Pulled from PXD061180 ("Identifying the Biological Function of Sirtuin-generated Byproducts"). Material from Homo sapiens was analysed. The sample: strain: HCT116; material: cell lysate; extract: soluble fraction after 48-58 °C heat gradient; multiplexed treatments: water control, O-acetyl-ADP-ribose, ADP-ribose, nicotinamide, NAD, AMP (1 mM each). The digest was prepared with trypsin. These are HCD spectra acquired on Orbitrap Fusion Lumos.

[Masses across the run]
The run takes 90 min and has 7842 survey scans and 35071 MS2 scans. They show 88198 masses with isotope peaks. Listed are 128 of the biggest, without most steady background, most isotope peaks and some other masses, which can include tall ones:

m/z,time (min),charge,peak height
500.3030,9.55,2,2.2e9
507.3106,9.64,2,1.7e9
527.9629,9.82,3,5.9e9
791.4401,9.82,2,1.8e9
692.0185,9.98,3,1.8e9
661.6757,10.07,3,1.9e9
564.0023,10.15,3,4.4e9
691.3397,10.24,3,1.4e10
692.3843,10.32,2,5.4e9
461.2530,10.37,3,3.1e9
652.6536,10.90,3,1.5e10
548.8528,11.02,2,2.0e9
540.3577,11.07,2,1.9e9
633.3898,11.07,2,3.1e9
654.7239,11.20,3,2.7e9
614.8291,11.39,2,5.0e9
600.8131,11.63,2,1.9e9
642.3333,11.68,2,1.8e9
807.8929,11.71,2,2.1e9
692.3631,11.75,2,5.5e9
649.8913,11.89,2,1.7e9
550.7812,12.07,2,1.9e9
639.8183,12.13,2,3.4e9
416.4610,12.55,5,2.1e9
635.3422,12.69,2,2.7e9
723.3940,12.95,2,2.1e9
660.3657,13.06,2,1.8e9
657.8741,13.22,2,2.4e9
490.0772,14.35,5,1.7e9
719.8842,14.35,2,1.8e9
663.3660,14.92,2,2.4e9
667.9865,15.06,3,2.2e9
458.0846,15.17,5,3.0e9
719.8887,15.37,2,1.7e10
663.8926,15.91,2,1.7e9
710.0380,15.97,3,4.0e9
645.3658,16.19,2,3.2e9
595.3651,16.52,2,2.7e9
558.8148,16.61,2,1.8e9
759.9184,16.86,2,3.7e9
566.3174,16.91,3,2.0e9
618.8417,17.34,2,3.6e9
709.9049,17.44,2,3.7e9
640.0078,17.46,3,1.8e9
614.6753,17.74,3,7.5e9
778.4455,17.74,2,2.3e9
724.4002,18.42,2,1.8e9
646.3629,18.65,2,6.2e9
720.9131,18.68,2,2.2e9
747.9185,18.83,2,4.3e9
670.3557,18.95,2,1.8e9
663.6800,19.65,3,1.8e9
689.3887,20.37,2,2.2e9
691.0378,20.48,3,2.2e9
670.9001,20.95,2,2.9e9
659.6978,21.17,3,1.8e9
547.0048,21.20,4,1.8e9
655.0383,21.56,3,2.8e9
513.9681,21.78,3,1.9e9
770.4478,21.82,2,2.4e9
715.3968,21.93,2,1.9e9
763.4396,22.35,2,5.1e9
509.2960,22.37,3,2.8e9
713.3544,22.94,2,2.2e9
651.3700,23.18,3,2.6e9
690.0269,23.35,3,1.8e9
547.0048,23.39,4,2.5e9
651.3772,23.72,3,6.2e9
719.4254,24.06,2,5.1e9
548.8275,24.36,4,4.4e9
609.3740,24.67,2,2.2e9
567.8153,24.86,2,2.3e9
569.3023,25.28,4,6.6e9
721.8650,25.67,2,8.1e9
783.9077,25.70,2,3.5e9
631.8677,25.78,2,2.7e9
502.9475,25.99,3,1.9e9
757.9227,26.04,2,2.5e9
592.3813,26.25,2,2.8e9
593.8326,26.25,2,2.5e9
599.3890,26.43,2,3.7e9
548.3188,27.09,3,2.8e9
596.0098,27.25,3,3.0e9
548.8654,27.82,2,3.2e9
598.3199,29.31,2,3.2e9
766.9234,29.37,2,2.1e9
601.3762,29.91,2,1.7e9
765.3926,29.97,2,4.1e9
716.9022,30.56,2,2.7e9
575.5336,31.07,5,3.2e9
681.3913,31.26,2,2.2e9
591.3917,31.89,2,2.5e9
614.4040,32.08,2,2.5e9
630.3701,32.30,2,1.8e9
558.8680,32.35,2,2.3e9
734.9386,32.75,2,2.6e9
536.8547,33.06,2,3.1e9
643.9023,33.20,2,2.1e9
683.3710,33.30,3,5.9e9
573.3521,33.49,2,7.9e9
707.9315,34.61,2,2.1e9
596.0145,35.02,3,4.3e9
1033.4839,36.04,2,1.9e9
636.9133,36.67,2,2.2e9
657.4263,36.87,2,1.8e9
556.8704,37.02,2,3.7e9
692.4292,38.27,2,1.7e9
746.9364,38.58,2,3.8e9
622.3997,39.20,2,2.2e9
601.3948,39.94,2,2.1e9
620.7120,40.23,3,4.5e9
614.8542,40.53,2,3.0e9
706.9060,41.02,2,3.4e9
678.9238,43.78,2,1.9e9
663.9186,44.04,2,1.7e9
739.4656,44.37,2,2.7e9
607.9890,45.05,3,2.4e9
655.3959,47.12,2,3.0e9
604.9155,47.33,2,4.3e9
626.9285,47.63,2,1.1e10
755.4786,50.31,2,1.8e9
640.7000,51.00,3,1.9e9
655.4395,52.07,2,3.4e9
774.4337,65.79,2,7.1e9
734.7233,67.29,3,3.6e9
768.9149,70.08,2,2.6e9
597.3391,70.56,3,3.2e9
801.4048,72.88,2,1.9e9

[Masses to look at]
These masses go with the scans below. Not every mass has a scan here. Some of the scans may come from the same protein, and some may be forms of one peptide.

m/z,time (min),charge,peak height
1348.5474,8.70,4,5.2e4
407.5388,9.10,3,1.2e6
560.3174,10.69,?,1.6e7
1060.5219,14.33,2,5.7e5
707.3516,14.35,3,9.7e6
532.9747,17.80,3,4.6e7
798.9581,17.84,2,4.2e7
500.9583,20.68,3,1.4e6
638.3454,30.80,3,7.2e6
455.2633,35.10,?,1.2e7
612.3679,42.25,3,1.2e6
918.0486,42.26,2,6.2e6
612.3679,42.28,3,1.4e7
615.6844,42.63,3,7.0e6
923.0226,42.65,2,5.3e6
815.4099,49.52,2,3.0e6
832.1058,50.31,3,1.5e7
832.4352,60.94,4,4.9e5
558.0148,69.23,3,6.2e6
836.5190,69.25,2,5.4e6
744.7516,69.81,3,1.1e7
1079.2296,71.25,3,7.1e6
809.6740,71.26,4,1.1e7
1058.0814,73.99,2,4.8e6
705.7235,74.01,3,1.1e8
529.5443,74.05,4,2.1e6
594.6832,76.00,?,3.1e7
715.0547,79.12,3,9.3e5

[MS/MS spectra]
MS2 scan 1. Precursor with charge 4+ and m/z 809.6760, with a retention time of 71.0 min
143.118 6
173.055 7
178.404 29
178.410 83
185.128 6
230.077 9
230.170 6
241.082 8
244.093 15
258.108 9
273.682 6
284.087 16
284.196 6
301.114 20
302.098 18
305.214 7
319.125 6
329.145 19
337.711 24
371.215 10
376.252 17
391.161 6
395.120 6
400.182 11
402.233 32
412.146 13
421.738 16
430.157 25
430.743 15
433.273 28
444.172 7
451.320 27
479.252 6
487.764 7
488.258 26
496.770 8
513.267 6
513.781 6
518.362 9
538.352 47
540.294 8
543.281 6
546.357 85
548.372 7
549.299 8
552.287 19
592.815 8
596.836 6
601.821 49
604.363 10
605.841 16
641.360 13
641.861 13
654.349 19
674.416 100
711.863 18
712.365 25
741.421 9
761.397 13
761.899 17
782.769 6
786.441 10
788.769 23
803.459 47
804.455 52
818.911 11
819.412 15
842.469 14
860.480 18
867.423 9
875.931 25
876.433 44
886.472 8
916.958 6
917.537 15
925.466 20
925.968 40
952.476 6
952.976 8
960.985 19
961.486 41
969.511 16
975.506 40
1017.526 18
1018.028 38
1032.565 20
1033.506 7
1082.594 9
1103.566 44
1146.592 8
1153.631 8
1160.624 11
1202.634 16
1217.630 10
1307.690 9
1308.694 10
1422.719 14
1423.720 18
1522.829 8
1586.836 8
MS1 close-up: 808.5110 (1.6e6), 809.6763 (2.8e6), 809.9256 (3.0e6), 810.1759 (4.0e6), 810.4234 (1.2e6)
Proposed peptide: [TMTpro]-AGLQEGDQVLAVNDVDFQDIEHSK[TMTpro] 99%
From: PDZ domain-containing protein 11 (PDZD11, Q5EBL8)
Explained peaks: y1 +K[TMTpro] at 451.320 | y2 +S at 538.352 | y4 +EH at 804.455 | y5 +I at 917.537 | y6 +D at 1032.565 | y7 +Q at 1160.624 | y8 +F at 1307.690 | y8++ at 654.349 | y9 +D at 1422.719 | y9++ at 711.863 | y10++ +V at 761.397 | y11++ +D at 818.911 | y12++ +N at 875.931 | y13++ +V at 925.466 | y14++ +A at 960.985 | y15++ +L at 1017.526 | b1 +[TMTpro]-A at 376.252 | b2 +G at 433.273 | b3 +L at 546.357 | b4 +Q at 674.416 | b5 +E at 803.459 | b6 +G at 860.480 | b7 +D at 975.506 | b8 +Q at 1103.566 | b9 +V at 1202.634 | y4-H2O at 786.441 | y12-NH3++ at 867.423 | y13-NH3++ at 916.958 | y14-NH3++ at 952.476 | b6-H2O at 842.469 | a3 at 518.362 | int GD at 173.055 | int LA at 185.128 | int ND at 230.077 | int DQ at 244.093 | int QE at 258.108 | int EGD-H2O at 284.087 | int VLA at 284.196 | int GDQ at 301.114 | int EGD at 302.098 | int VND at 329.145 | int DFQ at 391.161 | int GDQV at 400.182 | int QEGD at 430.157 | int NDVD at 444.172 | intact tag at 305.214 | y9++ M+1 at 712.365 | y10++ M+1 at 761.899 | y11++ M+1 at 819.412 | y12++ M+1 at 876.433 | y13++ M+1 at 925.968 | y14-NH3++ M+1 at 952.976 | y14++ M+1 at 961.486 | y15++ M+1 at 1018.028 | y8 M+1 at 1308.694 | y9 M+1 at 1423.720

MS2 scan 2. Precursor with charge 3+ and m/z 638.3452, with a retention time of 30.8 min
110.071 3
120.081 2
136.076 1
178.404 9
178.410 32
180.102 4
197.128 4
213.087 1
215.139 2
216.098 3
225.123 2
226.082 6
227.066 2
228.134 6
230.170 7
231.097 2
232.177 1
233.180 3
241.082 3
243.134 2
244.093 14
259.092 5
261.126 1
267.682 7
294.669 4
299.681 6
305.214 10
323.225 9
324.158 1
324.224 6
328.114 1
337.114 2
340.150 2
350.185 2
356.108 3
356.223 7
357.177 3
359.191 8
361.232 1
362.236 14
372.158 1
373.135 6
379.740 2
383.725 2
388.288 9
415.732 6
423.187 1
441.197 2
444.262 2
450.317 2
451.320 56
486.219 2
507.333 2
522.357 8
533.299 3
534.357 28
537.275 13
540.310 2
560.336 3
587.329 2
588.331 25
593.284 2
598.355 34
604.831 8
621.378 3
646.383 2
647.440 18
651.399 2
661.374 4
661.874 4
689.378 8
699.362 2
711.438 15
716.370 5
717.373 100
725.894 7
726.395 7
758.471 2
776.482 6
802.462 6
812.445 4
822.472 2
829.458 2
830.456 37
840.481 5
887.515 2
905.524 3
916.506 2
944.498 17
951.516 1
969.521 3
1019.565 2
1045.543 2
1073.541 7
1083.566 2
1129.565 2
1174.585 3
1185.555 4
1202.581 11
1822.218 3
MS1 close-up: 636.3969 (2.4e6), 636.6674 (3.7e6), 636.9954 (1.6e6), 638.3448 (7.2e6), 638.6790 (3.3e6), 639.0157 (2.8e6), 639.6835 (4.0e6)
Proposed peptide: [TMTpro]-GPEEINEELM[Oxidation]K[TMTpro] 99%
From: Cytosolic phospholipase A2 (PLA2G4A, P47712)
Explained peaks: y1 +K[TMTpro] at 451.320 | y2 +M[Oxidation] at 598.355 | y2++ at 299.681 | y3 +L at 711.438 | y3++ at 356.223 | y4 +E at 840.481 | y5 +E at 969.521 | y6 +N at 1083.566 | b1 +[TMTpro]-G at 362.236 | b3 +PE at 588.331 | b4 +E at 717.373 | b5 +I at 830.456 | b6 +N at 944.498 | b7 +E at 1073.541 | b8 +E at 1202.581 | y2-CH4SO at 534.357 | y2-CH4SO++ at 267.682 | y3-CH4SO at 647.440 | y3-CH4SO++ at 324.224 | y4-CH4SO at 776.482 | y4-H2O at 822.472 | y5-CH4SO at 905.524 | y5-H2O at 951.516 | y6-CH4SO at 1019.565 | b4-H2O at 699.362 | b5-H2O at 812.445 | b8-NH3 at 1185.555 | a3 at 560.336 | a4 at 689.378 | a5 at 802.462 | a6 at 916.506 | a7 at 1045.543 | a8 at 1174.585 | int EI-CO at 215.139 | int NE-CO at 216.098 | int EI-H2O at 225.123 | int NE-H2O at 226.082 | int IN at 228.134 | int EE-CO at 231.097 | int EE-H2O at 241.082 | int EI at 243.134 | int NE at 244.093 | int EE at 259.092 | int LM[Oxidation] at 261.126 | int EIN at 357.177 | int NEE at 373.135 | int EEIN at 486.219 | intact tag at 305.214

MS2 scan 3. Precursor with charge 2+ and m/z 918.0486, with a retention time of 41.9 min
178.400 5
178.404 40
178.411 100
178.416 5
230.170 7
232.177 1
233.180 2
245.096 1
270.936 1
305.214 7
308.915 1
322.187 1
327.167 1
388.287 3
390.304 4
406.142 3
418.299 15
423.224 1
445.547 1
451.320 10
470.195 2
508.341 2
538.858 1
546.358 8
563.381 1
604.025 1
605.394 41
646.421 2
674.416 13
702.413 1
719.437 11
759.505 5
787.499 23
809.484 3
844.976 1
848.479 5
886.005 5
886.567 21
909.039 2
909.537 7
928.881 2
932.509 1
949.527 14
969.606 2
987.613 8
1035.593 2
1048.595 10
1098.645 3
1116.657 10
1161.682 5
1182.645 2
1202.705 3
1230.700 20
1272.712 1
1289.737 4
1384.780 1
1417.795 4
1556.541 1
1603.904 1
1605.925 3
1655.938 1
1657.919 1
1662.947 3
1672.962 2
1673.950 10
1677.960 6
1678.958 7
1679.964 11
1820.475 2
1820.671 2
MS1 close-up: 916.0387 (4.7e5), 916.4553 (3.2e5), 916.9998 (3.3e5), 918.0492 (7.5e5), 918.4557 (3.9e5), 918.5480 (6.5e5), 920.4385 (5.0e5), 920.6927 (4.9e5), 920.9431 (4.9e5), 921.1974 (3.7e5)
Proposed peptide: [TMTpro]-LQQLVTENPGK[TMTpro] 99%
From: Nucleotidyltransferase MB21D2 (MB21D2, Q8IYB1)
Explained peaks: y1 +K[TMTpro] at 451.320 | y2 +G at 508.341 | y3 +P at 605.394 | y4 +N at 719.437 | y5 +E at 848.479 | y6 +T at 949.527 | y7 +V at 1048.595 | y8 +L at 1161.682 | y9 +Q at 1289.737 | y10 +Q at 1417.795 | b1 +[TMTpro]-L at 418.299 | b2 +Q at 546.358 | b3 +Q at 674.416 | b4 +L at 787.499 | b5 +V at 886.567 | b6 +T at 987.613 | b7 +E at 1116.657 | b8 +N at 1230.700 | b10 +PG at 1384.780 | y4-NH3 at 702.413 | y9-NH3 at 1272.712 | b6-H2O at 969.606 | b7-H2O at 1098.645 | a1 at 390.304 | a3 at 646.421 | a4 at 759.505 | a8 at 1202.705 | p-H2O++ at 909.039 | p-NH3++ at 909.537 | intact tag at 305.214

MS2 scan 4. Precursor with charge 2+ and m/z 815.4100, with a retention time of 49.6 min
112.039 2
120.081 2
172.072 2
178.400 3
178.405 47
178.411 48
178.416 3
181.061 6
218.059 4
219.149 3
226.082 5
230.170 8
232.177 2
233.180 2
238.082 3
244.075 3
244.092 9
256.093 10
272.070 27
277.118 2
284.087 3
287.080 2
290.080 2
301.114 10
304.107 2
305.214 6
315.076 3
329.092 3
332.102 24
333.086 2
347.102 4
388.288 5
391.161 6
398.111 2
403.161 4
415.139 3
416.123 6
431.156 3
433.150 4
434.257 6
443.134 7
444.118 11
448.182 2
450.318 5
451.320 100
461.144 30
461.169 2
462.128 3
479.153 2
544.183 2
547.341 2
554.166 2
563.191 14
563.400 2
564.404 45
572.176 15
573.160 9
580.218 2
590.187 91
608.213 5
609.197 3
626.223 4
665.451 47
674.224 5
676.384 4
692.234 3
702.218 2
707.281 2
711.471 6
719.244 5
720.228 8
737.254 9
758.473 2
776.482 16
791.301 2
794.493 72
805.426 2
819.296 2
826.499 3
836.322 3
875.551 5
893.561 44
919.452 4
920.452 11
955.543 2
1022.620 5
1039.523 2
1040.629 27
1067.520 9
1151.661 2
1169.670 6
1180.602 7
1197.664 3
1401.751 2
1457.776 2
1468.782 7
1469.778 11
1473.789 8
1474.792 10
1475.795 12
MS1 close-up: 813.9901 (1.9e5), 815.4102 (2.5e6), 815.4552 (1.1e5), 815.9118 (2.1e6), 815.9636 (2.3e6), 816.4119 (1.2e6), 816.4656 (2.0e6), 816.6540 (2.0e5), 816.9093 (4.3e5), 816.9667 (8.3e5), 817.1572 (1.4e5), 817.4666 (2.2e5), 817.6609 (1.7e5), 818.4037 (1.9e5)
Proposed peptide: [Acetyl]-SC[Carbamidomethyl]GNEFVETLK[TMTpro] 99%
From: HAUS augmin-like complex subunit 3 (HAUS3, Q68CZ6)
Explained peaks: y1 +K[TMTpro] at 451.320 | y2 +L at 564.404 | y3 +T at 665.451 | y4 +E at 794.493 | y5 +V at 893.561 | y6 +F at 1040.629 | y7 +E at 1169.670 | b2 +[Acetyl]-SC[Carbamidomethyl] at 290.080 | b3 +G at 347.102 | b4 +N at 461.144 | b5 +E at 590.187 | b6 +F at 737.254 | b7 +V at 836.322 | y4-H2O at 776.482 | y5-H2O at 875.551 | y6-H2O at 1022.620 | y7-H2O at 1151.661 | b2-H2O at 272.070 | b3-H2O at 329.092 | b4-H2O at 443.134 | b4-NH3 at 444.118 | b5-H2O at 572.176 | b5-NH3 at 573.160 | b6-H2O at 719.244 | b6-NH3 at 720.228 | b7-NH3 at 819.296 | a4 at 433.150 | int GN at 172.072 | int C[Carbamidomethyl]G at 218.059 | int NE-H2O at 226.082 | int NE at 244.092 | int EF at 277.118 | int GNE at 301.114 | int C[Carbamidomethyl]GN at 332.102 | int NEF at 391.161 | int GNEF at 448.182 | imm. F at 120.081 | intact tag at 305.214

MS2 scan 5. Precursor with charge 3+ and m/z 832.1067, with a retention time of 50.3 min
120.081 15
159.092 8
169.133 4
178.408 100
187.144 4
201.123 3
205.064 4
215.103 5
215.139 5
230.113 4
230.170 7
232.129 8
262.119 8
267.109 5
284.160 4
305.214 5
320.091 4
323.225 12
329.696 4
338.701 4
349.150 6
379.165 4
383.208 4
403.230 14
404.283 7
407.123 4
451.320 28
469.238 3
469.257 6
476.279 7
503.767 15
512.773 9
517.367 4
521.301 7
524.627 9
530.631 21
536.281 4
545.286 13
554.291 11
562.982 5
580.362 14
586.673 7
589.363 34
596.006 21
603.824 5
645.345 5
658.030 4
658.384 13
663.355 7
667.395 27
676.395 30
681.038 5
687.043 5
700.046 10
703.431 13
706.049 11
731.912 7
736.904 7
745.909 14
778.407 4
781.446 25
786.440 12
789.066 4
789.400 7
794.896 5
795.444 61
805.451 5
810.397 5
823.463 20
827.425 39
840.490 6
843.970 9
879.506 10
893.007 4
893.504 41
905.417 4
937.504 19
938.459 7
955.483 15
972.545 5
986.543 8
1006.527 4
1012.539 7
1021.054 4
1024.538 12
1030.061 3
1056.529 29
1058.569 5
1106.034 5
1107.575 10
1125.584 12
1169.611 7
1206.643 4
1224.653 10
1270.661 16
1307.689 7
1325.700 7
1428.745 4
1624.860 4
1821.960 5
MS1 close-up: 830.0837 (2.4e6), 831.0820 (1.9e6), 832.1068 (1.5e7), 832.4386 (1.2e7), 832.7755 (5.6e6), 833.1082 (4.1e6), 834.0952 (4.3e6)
Proposed peptide: [TMTpro]-GGGISFNSTVTLTQC[Carbamidomethyl]SEK[TMTpro] 99%
From: Developmentally-regulated GTP-binding protein 2 (DRG2, P55039)
Explained peaks: y1 +K[TMTpro] at 451.320 | y2 +E at 580.362 | y3 +S at 667.395 | y4 +C[Carbamidomethyl] at 827.425 | y5 +Q at 955.483 | y6 +T at 1056.529 | y7 +L at 1169.611 | y8 +T at 1270.661 | b3 +[TMTpro]-GGG at 476.279 | b4 +I at 589.363 | b5 +S at 676.395 | b6 +F at 823.463 | b7 +N at 937.504 | b8 +S at 1024.538 | b9 +T at 1125.584 | b10 +V at 1224.653 | b11 +T at 1325.700 | y4-NH3 at 810.397 | y5-NH3 at 938.459 | y5-H2O++ at 469.238 | b5-H2O at 658.384 | b6-H2O at 805.451 | b8-H2O at 1006.527 | b9-H2O at 1107.575 | b10-H2O at 1206.643 | b11-H2O at 1307.689 | int SFN at 349.150 | imm. F at 120.081 | intact tag at 305.214

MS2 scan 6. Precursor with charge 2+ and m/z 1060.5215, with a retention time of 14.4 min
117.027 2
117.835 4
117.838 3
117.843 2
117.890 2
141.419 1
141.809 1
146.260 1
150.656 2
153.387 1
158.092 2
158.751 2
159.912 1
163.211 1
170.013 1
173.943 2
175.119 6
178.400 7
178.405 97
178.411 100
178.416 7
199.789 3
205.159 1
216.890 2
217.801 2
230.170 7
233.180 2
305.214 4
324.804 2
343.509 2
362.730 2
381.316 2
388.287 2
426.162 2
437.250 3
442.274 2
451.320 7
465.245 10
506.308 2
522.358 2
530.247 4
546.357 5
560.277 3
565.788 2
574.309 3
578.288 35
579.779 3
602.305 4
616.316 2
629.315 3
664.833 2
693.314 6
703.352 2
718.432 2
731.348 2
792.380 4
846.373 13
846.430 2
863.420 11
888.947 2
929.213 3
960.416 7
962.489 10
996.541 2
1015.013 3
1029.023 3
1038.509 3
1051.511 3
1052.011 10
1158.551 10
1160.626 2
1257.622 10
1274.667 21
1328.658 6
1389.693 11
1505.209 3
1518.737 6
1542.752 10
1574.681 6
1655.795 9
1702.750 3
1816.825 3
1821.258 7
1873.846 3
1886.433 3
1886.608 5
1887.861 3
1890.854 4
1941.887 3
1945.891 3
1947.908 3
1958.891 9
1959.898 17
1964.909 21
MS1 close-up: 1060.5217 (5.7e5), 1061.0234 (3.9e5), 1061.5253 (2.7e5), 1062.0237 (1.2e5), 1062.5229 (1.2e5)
Proposed peptide: [TMTpro]-C[Carbamidomethyl]HEDNVVVAVDSTTNR 99%
From: Translation initiation factor eIF2B subunit epsilon (EIF2B5, Q13144)
Explained peaks: y1 +R at 175.119 | y5 at 578.288 | y6 +D at 693.314 | y7 +V at 792.380 | y8 +A at 863.420 | y9 +V at 962.489 | y11 +VV at 1160.626 | y12 +N at 1274.667 | y13 +D at 1389.693 | y14 +E at 1518.737 | y15 +H at 1655.795 | b1 +[TMTpro]-C[Carbamidomethyl] at 465.245 | b2 +H at 602.305 | b3 +E at 731.348 | b4 +D at 846.373 | b5 +N at 960.416 | b7 +VV at 1158.551 | b8 +V at 1257.622 | b8++ at 629.315 | b9 +A at 1328.658 | b9++ at 664.833 | b11 +VD at 1542.752 | y1-NH3 at 158.092 | y5-H2O at 560.277 | a1 at 437.250 | a2 at 574.309 | a3 at 703.352 | p-H2O++ at 1051.511 | p-NH3++ at 1052.011 | intact tag at 305.214

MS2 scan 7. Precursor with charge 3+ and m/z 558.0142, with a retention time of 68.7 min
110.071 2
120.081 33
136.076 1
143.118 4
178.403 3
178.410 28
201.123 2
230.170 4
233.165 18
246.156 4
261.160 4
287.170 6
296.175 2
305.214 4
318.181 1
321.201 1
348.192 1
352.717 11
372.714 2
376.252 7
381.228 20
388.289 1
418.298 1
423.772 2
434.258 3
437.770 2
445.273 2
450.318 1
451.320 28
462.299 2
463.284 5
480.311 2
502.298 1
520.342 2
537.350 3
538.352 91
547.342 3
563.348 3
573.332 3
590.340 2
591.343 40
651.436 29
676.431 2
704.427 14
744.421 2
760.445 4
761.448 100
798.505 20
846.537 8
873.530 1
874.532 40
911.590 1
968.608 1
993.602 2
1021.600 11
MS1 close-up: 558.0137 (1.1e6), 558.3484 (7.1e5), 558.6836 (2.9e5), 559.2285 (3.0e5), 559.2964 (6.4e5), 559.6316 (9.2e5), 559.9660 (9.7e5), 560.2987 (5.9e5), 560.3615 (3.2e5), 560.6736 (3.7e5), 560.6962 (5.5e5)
Proposed peptide: [TMTpro]-ASQLGIFISK[TMTpro] 99%
From: PDZ domain-containing protein 11 (PDZD11, Q5EBL8)
Explained peaks: y1 +K[TMTpro] at 451.320 | y2 +S at 538.352 | y3 +I at 651.436 | y4 +F at 798.505 | y5 +I at 911.590 | y6 +G at 968.608 | b1 +[TMTpro]-A at 376.252 | b2 +S at 463.284 | b3 +Q at 591.343 | b4 +L at 704.427 | b5 +G at 761.448 | b6 +I at 874.532 | b7 +F at 1021.600 | y2-H2O at 520.342 | b2-H2O at 445.273 | b3-H2O at 573.332 | b5-NH3 at 744.421 | a3 at 563.348 | a4 at 676.431 | a6 at 846.537 | a7 at 993.602 | int IS at 201.123 | int IF-CO at 233.165 | int IF at 261.160 | int GIF at 318.181 | int FIS at 348.192 | imm. F at 120.081 | intact tag at 305.214

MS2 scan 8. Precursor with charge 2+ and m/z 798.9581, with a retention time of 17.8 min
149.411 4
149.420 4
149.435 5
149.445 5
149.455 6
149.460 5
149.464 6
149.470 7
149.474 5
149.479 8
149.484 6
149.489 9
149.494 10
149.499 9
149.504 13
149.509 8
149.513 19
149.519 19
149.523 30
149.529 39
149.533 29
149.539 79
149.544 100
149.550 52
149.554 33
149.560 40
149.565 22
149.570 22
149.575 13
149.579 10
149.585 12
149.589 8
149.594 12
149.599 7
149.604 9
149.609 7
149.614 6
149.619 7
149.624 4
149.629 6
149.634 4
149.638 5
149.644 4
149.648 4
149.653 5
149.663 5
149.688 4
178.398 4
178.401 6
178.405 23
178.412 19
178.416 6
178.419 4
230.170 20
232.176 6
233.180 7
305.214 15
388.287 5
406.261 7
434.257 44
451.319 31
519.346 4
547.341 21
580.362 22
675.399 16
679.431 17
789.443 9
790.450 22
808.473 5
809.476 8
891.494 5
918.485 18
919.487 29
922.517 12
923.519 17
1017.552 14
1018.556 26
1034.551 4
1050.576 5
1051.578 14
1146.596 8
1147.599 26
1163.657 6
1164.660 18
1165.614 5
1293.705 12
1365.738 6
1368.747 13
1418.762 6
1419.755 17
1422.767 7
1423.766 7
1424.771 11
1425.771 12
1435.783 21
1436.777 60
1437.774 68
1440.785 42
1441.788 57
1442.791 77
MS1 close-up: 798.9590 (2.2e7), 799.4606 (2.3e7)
Proposed peptide: [TMTpro]-ELQNEVEK[TMTpro] 99%
From: Polyadenylate-binding protein 2 (PABPN1, Q86U42) (or a close relative)
Explained peaks: y1 +K[TMTpro] at 451.319 | y2 +E at 580.362 | y3 +V at 679.431 | y4 +E at 808.473 | y5 +N at 922.517 | y6 +Q at 1050.576 | y7 +L at 1163.657 | b1 +[TMTpro]-E at 434.257 | b2 +L at 547.341 | b3 +Q at 675.399 | b4 +N at 789.443 | b5 +E at 918.485 | b6 +V at 1017.552 | b7 +E at 1146.596 | a1 at 406.261 | a2 at 519.346 | p-NH3++ at 790.450 | intact tag at 305.214

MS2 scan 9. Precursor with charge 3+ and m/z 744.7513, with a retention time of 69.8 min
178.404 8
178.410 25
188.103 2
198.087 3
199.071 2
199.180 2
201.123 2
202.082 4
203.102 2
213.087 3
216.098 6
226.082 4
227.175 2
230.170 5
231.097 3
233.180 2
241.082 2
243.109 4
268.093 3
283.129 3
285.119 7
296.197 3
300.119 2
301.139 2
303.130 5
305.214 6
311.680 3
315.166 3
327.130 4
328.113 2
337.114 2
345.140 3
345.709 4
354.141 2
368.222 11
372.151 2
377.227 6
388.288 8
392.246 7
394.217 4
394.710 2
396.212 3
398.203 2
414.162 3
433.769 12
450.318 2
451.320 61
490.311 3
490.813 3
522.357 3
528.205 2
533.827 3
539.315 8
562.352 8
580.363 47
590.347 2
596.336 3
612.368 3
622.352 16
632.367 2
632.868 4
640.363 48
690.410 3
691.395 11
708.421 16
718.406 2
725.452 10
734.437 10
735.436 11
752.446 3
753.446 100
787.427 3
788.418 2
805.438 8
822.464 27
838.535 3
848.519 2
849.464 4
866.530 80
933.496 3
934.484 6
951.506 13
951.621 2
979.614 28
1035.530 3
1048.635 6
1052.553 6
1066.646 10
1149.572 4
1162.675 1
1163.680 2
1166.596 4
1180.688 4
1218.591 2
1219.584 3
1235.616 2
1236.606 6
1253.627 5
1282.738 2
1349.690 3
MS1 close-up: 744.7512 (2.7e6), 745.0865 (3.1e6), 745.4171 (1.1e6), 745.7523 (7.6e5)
Proposed peptide: [TMTpro]-SFTILLSNTENQEK[TMTpro] 99%
From: Desmocollin-2 (DSC2, Q02487)
Explained peaks: y1 +K[TMTpro] at 451.320 | y2 +E at 580.363 | y3 +Q at 708.421 | y4 +N at 822.464 | y5 +E at 951.506 | y6 +T at 1052.553 | y7 +N at 1166.596 | y8 +S at 1253.627 | b1 +[TMTpro]-S at 392.246 | b2 +F at 539.315 | b3 +T at 640.363 | b4 +I at 753.446 | b5 +L at 866.530 | b6 +L at 979.614 | b7 +S at 1066.646 | b8 +N at 1180.688 | y2-H2O at 562.352 | y3-H2O at 690.410 | y3-NH3 at 691.395 | y3-H2O++ at 345.709 | y4-NH3 at 805.438 | y5-H2O at 933.496 | y5-NH3 at 934.484 | y6-NH3 at 1035.530 | y7-NH3 at 1149.572 | y8-H2O at 1235.616 | y8-NH3 at 1236.606 | y9-NH3 at 1349.690 | b3-H2O at 622.352 | b4-H2O at 735.436 | b5-H2O at 848.519 | b7-H2O at 1048.635 | b8-H2O at 1162.675 | a3 at 612.368 | a4 at 725.452 | a5 at 838.535 | a6 at 951.621 | int NT-CO at 188.103 | int NT-H2O at 198.087 | int IL-CO at 199.180 | int LS at 201.123 | int SN at 202.082 | int TE-CO at 203.102 | int TE-H2O at 213.087 | int NT at 216.098 | int IL at 227.175 | int TE at 231.097 | int NQ at 243.109 | int SNT-H2O at 285.119 | int SNT at 303.130 | int LSN at 315.166 | int NTE-H2O at 327.130 | int NTE at 345.140 | int ENQ-H2O at 354.141 | int ENQ at 372.151 | intact tag at 305.214

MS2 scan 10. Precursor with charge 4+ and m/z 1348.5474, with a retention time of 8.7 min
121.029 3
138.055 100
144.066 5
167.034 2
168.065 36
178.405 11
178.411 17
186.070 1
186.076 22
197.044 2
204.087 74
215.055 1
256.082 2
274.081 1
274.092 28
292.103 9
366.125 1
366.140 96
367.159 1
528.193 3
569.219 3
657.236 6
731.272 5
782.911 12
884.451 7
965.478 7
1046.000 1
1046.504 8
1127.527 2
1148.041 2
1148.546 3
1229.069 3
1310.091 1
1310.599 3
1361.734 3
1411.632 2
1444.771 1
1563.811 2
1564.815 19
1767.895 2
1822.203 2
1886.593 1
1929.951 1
Proposed peptide: no peptide assigned

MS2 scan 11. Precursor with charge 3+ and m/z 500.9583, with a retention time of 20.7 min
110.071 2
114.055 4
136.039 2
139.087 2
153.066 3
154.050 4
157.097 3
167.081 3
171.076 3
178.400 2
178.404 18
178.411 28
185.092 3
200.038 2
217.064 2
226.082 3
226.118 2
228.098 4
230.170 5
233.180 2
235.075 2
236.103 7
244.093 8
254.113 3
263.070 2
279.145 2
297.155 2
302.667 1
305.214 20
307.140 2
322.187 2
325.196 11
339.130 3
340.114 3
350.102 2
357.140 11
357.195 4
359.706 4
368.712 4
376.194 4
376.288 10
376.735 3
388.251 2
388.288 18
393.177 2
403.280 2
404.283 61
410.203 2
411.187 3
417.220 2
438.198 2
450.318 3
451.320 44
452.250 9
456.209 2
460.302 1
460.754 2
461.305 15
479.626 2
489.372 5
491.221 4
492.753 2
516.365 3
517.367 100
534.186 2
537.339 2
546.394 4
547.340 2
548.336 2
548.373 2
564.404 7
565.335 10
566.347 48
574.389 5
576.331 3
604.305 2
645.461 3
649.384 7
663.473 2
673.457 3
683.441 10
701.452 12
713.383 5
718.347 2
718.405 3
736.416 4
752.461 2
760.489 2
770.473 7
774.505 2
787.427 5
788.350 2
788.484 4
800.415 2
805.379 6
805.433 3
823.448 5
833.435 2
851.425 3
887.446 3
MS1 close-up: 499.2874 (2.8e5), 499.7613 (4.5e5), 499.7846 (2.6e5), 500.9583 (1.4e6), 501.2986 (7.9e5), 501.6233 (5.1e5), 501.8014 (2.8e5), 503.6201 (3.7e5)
Proposed peptide: [TMTpro]-VLPSSM[Oxidation]DK[TMTpro] 99%
From: Uncharacterized protein KIAA1671 (KIAA1671, Q9BY89)
Explained peaks: y1 +K[TMTpro] at 451.320 | y2 +D at 566.347 | y3 +M[Oxidation] at 713.383 | y3++ at 357.195 | y4 +S at 800.415 | y5 +S at 887.446 | y6++ +P at 492.753 | b1 +[TMTpro]-V at 404.283 | b2 +L at 517.367 | b4 +PS at 701.452 | b5 +S at 788.484 | y2-H2O at 548.336 | y3-CH4SO at 649.384 | y3-CH4SO++ at 325.196 | y4-CH4SO at 736.416 | y5-CH4SO at 823.448 | y6-CH4SO++ at 460.754 | b4-H2O at 683.441 | b5-H2O at 770.473 | a1 at 376.288 | a2 at 489.372 | a4 at 673.457 | a5 at 760.489 | p-CH4SO+++ at 479.626 | int PS-CO at 157.097 | int PS-H2O at 167.081 | int PS at 185.092 | int SM[Oxidation]-H2O at 217.064 | int SM[Oxidation] at 235.075 | int M[Oxidation]D at 263.070 | int SM[Oxidation]D at 350.102 | int PSSM[Oxidation]D at 534.186 | intact tag at 305.214

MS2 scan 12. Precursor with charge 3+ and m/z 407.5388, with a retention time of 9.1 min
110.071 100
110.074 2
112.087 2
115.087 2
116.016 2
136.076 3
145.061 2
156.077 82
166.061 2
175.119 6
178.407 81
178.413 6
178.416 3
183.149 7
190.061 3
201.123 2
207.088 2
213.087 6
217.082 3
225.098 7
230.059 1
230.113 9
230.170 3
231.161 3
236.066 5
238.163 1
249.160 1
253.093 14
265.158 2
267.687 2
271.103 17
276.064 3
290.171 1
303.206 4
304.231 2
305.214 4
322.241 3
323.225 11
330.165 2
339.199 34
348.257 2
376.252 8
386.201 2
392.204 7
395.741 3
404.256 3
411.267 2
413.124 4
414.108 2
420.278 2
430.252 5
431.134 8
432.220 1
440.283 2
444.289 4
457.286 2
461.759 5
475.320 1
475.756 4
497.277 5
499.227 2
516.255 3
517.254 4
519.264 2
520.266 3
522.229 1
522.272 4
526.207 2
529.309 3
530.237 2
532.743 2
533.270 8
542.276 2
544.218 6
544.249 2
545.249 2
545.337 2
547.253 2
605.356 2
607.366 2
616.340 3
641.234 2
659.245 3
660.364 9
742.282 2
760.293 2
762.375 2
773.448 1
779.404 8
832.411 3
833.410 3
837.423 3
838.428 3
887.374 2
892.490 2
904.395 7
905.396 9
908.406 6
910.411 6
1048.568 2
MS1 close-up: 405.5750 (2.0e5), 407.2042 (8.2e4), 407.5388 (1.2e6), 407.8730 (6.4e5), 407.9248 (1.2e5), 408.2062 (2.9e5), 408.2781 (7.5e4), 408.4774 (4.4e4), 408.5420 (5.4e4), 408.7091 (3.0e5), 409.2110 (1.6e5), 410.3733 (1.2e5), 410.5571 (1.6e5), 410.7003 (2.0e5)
Proposed peptide: [TMTpro]-RTDLC[Carbamidomethyl]DH 99%
From: Protein canopy homolog 2 (CNPY2, Q9Y2B0)
Explained peaks: y1 +H at 156.077 | y2 +D at 271.103 | y3 +C[Carbamidomethyl] at 431.134 | y4 +L at 544.218 | y5 +D at 659.245 | y6 +T at 760.293 | b1++ +[TMTpro]-R at 231.161 | b3++ +TD at 339.199 | b4++ +L at 395.741 | b5++ +C[Carbamidomethyl] at 475.756 | b6++ +D at 533.270 | y2-H2O at 253.093 | y3-H2O at 413.124 | y4-H2O at 526.207 | y5-H2O at 641.234 | y6-H2O at 742.282 | b2-NH3 at 545.337 | b3-NH3 at 660.364 | b4-NH3 at 773.448 | int TD at 217.082 | int C[Carbamidomethyl]D at 276.064 | int TDL at 330.165 | imm. H at 110.071 | imm. R-NH3 at 112.087 | intact tag at 305.214

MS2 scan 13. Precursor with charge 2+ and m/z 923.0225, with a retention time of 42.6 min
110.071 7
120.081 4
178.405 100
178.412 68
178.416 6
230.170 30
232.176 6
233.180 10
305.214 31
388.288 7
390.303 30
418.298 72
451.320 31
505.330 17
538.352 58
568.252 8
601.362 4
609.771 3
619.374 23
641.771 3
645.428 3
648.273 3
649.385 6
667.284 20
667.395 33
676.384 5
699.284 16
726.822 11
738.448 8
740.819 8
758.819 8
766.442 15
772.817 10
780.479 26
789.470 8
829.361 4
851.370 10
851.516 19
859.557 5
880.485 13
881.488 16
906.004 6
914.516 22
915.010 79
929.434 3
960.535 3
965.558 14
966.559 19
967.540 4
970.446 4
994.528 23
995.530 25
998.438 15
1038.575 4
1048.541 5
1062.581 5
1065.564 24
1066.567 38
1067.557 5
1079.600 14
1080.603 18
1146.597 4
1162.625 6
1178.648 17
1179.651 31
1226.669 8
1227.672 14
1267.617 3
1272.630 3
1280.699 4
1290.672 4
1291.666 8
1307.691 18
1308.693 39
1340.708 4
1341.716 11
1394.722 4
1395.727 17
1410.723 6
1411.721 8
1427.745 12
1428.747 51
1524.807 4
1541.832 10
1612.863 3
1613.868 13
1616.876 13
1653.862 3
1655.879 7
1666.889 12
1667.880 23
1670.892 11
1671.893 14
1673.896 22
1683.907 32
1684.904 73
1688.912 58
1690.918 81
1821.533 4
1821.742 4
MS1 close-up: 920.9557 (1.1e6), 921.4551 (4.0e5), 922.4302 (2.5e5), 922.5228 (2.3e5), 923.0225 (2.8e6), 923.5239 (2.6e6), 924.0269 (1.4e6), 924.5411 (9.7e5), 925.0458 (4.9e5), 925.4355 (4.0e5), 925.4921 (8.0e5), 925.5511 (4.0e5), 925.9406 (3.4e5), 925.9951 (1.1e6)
Proposed peptide: [TMTpro]-ISNFNNALESK[TMTpro] 99%
From: PDZ and LIM domain protein 1 (PDLIM1, O00151)
Explained peaks: y1 +K[TMTpro] at 451.320 | y2 +S at 538.352 | y3 +E at 667.395 | y4 +L at 780.479 | y5 +A at 851.516 | y6 +N at 965.558 | y7 +N at 1079.600 | y8 +F at 1226.669 | y9 +N at 1340.708 | y10 +S at 1427.745 | b1 +[TMTpro]-I at 418.298 | b2 +S at 505.330 | b3 +N at 619.374 | b4 +F at 766.442 | b5 +N at 880.485 | b6 +N at 994.528 | b7 +A at 1065.564 | b8 +L at 1178.648 | b9 +E at 1307.691 | b10 +S at 1394.722 | y3-H2O at 649.385 | y7-NH3 at 1062.581 | y10-NH3 at 1410.723 | b3-H2O at 601.362 | b7-NH3 at 1048.541 | b9-NH3 at 1290.672 | a1 at 390.303 | a4 at 738.448 | p-NH3++ at 914.516 | imm. F at 120.081 | intact tag at 305.214 | b6 M+1 at 995.530 | y7 M+1 at 1080.603 | y10-NH3 M+1 at 1411.721

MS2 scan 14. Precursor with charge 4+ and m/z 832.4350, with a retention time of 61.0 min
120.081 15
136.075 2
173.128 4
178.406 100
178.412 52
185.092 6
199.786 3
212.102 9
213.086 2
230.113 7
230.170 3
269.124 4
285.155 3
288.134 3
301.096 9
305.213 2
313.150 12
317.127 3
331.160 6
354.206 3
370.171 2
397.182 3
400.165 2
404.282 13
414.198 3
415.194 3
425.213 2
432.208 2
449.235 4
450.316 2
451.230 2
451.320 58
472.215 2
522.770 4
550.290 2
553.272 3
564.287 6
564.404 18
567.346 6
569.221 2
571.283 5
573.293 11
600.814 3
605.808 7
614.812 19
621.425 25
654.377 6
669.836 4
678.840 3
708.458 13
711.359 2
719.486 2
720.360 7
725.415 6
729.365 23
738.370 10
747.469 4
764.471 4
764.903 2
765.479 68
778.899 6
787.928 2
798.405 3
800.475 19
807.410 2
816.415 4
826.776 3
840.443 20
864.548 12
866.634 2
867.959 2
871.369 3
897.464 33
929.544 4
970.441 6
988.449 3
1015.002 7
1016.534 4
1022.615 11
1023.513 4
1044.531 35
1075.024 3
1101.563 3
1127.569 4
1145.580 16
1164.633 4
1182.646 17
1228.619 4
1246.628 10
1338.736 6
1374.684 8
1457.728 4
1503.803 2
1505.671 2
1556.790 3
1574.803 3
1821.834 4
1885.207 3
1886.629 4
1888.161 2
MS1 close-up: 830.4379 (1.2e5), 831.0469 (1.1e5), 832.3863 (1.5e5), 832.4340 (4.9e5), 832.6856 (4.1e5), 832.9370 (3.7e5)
Proposed peptide: [TMTpro]-VYSAN[Deamidated]GFTTQTVGASAQGVC[Carbamidomethyl]GTVGSGIK[TMTpro] 99%
From: Desmocollin-2 (DSC2, Q02487)
Explained peaks: y1 +K[TMTpro] at 451.320 | y2 +I at 564.404 | y3 +G at 621.425 | y4 +S at 708.458 | y5 +G at 765.479 | y6 +V at 864.548 | y8 +GT at 1022.615 | y9 +C[Carbamidomethyl] at 1182.646 | y11 +GV at 1338.736 | b1 +[TMTpro]-V at 404.282 | b2 +Y at 567.346 | b3 +S at 654.377 | b4 +A at 725.415 | b5 +N[Deamidated] at 840.443 | b6 +G at 897.464 | b7 +F at 1044.531 | b8 +T at 1145.580 | b9 +T at 1246.628 | b10 +Q at 1374.684 | b12 +TV at 1574.803 | y5-H2O at 747.469 | y9-H2O at 1164.633 | y16-H2O++ at 867.959 | b8-H2O at 1127.569 | b9-H2O at 1228.619 | b11-H2O at 1457.728 | b12-H2O at 1556.790 | a7 at 1016.534 | int TQ-H2O at 212.102 | int TQ at 230.113 | int QGV at 285.155 | int TTQ-H2O at 313.150 | int GVC[Carbamidomethyl] at 317.127 | int TTQ at 331.160 | int TTQT at 432.208 | imm. F at 120.081 | imm. Y at 136.075 | intact tag at 305.213

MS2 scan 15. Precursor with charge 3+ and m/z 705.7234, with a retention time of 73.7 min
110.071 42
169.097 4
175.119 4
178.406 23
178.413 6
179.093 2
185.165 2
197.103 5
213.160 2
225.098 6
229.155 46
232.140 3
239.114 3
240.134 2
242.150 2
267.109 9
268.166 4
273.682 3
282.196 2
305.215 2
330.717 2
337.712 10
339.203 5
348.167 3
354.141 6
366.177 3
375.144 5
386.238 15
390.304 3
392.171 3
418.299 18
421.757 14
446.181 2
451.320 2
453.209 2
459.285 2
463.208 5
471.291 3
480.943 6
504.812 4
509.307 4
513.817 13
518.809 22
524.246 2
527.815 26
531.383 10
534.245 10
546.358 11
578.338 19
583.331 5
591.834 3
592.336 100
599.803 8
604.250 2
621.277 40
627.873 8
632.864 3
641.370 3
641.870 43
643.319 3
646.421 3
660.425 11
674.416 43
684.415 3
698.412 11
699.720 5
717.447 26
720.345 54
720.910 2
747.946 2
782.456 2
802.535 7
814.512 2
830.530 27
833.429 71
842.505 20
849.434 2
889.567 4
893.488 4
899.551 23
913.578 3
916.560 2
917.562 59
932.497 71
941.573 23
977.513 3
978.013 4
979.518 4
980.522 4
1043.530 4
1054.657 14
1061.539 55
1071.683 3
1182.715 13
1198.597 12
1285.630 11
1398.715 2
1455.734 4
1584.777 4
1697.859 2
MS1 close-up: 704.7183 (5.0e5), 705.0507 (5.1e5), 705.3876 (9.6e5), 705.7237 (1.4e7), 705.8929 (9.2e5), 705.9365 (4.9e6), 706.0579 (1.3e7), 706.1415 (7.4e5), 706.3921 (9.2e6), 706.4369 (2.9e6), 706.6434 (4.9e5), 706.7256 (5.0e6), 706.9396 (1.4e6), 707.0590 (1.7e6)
Proposed peptide: [TMTpro]-LIEGLSHEVIVSAAC[Carbamidomethyl]GR 99%
From: Protein RCC2 (RCC2, Q9P258)
Explained peaks: y1 +R at 175.119 | y2 +G at 232.140 | y3 +C[Carbamidomethyl] at 392.171 | y4 +A at 463.208 | y5 +A at 534.245 | y6 +S at 621.277 | y7 +V at 720.345 | y8 +I at 833.429 | y9 +V at 932.497 | y10 +E at 1061.539 | y11 +H at 1198.597 | y11++ at 599.803 | y12 +S at 1285.630 | y12++ at 643.319 | y13 +L at 1398.715 | y14 +G at 1455.734 | y15 +E at 1584.777 | y16 +I at 1697.859 | y16++ at 849.434 | b1 +[TMTpro]-L at 418.299 | b2 +I at 531.383 | b3 +E at 660.425 | b4 +G at 717.447 | b5 +L at 830.530 | b6 +S at 917.562 | b7++ +H at 527.815 | b8++ +E at 592.336 | b9++ +V at 641.870 | b10++ +I at 698.412 | b11++ +V at 747.946 | y3-NH3 at 375.144 | y4-NH3 at 446.181 | y6-NH3 at 604.250 | y10-H2O at 1043.530 | b6-H2O at 899.551 | b7-H2O++ at 518.809 | b8-H2O++ at 583.331 | b9-H2O++ at 632.864 | b12-H2O++ at 782.456 | a1 at 390.304 | a5 at 802.535 | a6 at 889.567 | p-H2O+++ at 699.720 | int VI-CO at 185.165 | int SH-CO at 197.103 | int VI at 213.160 | int SH at 225.098 | int HE-CO at 239.114 | int HE at 267.109 | int HEV-H2O at 348.167 | int SHE at 354.141 | int HEV at 366.177 | int SHEV at 453.209 | imm. H at 110.071 | intact tag at 305.215

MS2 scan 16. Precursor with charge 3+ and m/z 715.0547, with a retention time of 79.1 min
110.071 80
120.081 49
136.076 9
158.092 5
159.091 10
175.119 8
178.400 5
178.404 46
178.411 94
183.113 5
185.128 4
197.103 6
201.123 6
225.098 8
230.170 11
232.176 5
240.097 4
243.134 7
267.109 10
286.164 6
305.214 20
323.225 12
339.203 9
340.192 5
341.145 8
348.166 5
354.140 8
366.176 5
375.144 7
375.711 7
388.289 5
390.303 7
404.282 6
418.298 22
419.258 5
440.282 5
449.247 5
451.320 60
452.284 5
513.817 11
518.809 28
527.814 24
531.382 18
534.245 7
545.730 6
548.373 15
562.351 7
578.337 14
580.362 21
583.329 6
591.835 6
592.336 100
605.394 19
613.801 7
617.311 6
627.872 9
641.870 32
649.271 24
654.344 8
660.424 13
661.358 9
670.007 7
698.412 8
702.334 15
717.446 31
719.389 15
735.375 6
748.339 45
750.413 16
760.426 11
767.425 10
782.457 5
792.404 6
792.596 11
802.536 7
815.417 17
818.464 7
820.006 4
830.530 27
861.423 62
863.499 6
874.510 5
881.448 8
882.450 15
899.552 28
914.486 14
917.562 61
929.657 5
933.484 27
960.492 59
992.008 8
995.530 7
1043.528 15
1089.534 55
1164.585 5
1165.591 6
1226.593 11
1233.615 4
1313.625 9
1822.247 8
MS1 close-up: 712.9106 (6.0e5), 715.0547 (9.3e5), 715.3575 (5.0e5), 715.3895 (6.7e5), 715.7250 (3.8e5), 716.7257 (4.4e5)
Compared with scan 15, this peptide measures about 27.99 Da heavier. Recurring here: scan 15's b5, b6, b7++, b8++, b9++, b10++, y1 and y5. Moved by the same mass: scan 15's y6 to 649.271, y7 to 748.339, y8 to 861.423, y9 to 960.492, y10 to 1089.534.
Proposed peptide: [TMTpro]-LIEGLSHEVIVS[Formyl]AAC[Carbamidomethyl]GR 90%
From: Protein RCC2 (RCC2, Q9P258)
Explained peaks: y1 +R at 175.119 | y5 at 534.245 | y6 +S[Formyl] at 649.271 | y7 +V at 748.339 | y8 +I at 861.423 | y9 +V at 960.492 | y10 +E at 1089.534 | y11 +H at 1226.593 | y11++ at 613.801 | y12 +S at 1313.625 | b1 +[TMTpro]-L at 418.298 | b2 +I at 531.382 | b3 +E at 660.424 | b4 +G at 717.446 | b5 +L at 830.530 | b6 +S at 917.562 | b7++ +H at 527.814 | b8++ +E at 592.336 | b9++ +V at 641.870 | b10++ +I at 698.412 | y1-NH3 at 158.092 | y3-NH3 at 375.144 | b6-H2O at 899.552 | b7-H2O++ at 518.809 | b8-H2O++ at 583.329 | a1 at 390.303 | a5 at 802.536 | int LS-H2O at 183.113 | int SH-CO at 197.103 | int LS at 201.123 | int SH at 225.098 | int IE at 243.134 | int HE at 267.109 | int HEV-H2O at 348.166 | int SHE at 354.140 | int HEV at 366.176 | imm. H at 110.071 | intact tag at 305.214

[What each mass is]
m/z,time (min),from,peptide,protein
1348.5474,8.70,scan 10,not assigned,-
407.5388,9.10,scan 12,[TMTpro]-RTDLC[Carbamidomethyl]DH,CNPY2
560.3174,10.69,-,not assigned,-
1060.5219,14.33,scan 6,[TMTpro]-C[Carbamidomethyl]HEDNVVVAVDSTTNR,EIF2B5
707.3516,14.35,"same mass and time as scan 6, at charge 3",[TMTpro]-C[Carbamidomethyl]HEDNVVVAVDSTTNR,EIF2B5
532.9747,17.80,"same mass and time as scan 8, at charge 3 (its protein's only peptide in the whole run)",[TMTpro]-ELQNEVEK[TMTpro],PABPN1 (or a close relative) (rests on one peptide)
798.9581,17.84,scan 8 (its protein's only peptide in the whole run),[TMTpro]-ELQNEVEK[TMTpro],PABPN1 (or a close relative) (rests on one peptide)
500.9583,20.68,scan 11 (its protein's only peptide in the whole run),[TMTpro]-VLPSSM[Oxidation]DK[TMTpro],KIAA1671 (rests on one peptide)
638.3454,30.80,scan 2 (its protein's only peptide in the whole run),[TMTpro]-GPEEINEELM[Oxidation]K[TMTpro],PLA2G4A (rests on one peptide)
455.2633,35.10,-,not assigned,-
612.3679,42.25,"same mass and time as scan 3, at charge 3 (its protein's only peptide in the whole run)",[TMTpro]-LQQLVTENPGK[TMTpro],MB21D2 (rests on one peptide)
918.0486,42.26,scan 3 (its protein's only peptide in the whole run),[TMTpro]-LQQLVTENPGK[TMTpro],MB21D2 (rests on one peptide)
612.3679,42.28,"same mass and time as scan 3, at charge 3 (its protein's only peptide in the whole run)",[TMTpro]-LQQLVTENPGK[TMTpro],MB21D2 (rests on one peptide)
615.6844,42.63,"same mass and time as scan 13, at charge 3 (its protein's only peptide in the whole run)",[TMTpro]-ISNFNNALESK[TMTpro],PDLIM1 (rests on one peptide)
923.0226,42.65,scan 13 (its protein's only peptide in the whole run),[TMTpro]-ISNFNNALESK[TMTpro],PDLIM1 (rests on one peptide)
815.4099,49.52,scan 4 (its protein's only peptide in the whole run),[Acetyl]-SC[Carbamidomethyl]GNEFVETLK[TMTpro],HAUS3 (rests on one peptide)
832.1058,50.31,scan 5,[TMTpro]-GGGISFNSTVTLTQC[Carbamidomethyl]SEK[TMTpro],DRG2
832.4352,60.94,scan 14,[TMTpro]-VYSAN[Deamidated]GFTTQTVGASAQGVC[Carbamidomethyl]GTVGSGIK[TMTpro],DSC2
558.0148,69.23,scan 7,[TMTpro]-ASQLGIFISK[TMTpro],PDZD11
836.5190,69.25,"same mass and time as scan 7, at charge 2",[TMTpro]-ASQLGIFISK[TMTpro],PDZD11
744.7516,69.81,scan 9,[TMTpro]-SFTILLSNTENQEK[TMTpro],DSC2
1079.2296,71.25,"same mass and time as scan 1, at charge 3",[TMTpro]-AGLQEGDQVLAVNDVDFQDIEHSK[TMTpro],PDZD11
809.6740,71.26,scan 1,[TMTpro]-AGLQEGDQVLAVNDVDFQDIEHSK[TMTpro],PDZD11
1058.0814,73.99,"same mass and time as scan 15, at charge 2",[TMTpro]-LIEGLSHEVIVSAAC[Carbamidomethyl]GR,RCC2
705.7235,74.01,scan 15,[TMTpro]-LIEGLSHEVIVSAAC[Carbamidomethyl]GR,RCC2
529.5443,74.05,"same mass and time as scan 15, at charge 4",[TMTpro]-LIEGLSHEVIVSAAC[Carbamidomethyl]GR,RCC2
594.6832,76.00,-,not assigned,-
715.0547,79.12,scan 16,[TMTpro]-LIEGLSHEVIVS[Formyl]AAC[Carbamidomethyl]GR,RCC2

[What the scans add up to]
- Scans 1 and 7: 2 peptides of PDZ domain-containing protein 11 (PDZD11, Q5EBL8). These scans cover residues 67-76 and 86-109 of its 140 residues.
- Scans 9 and 14: 2 peptides of Desmocollin-2 (DSC2, Q02487). These scans cover residues 93-106 and 750-777 of its 901 residues.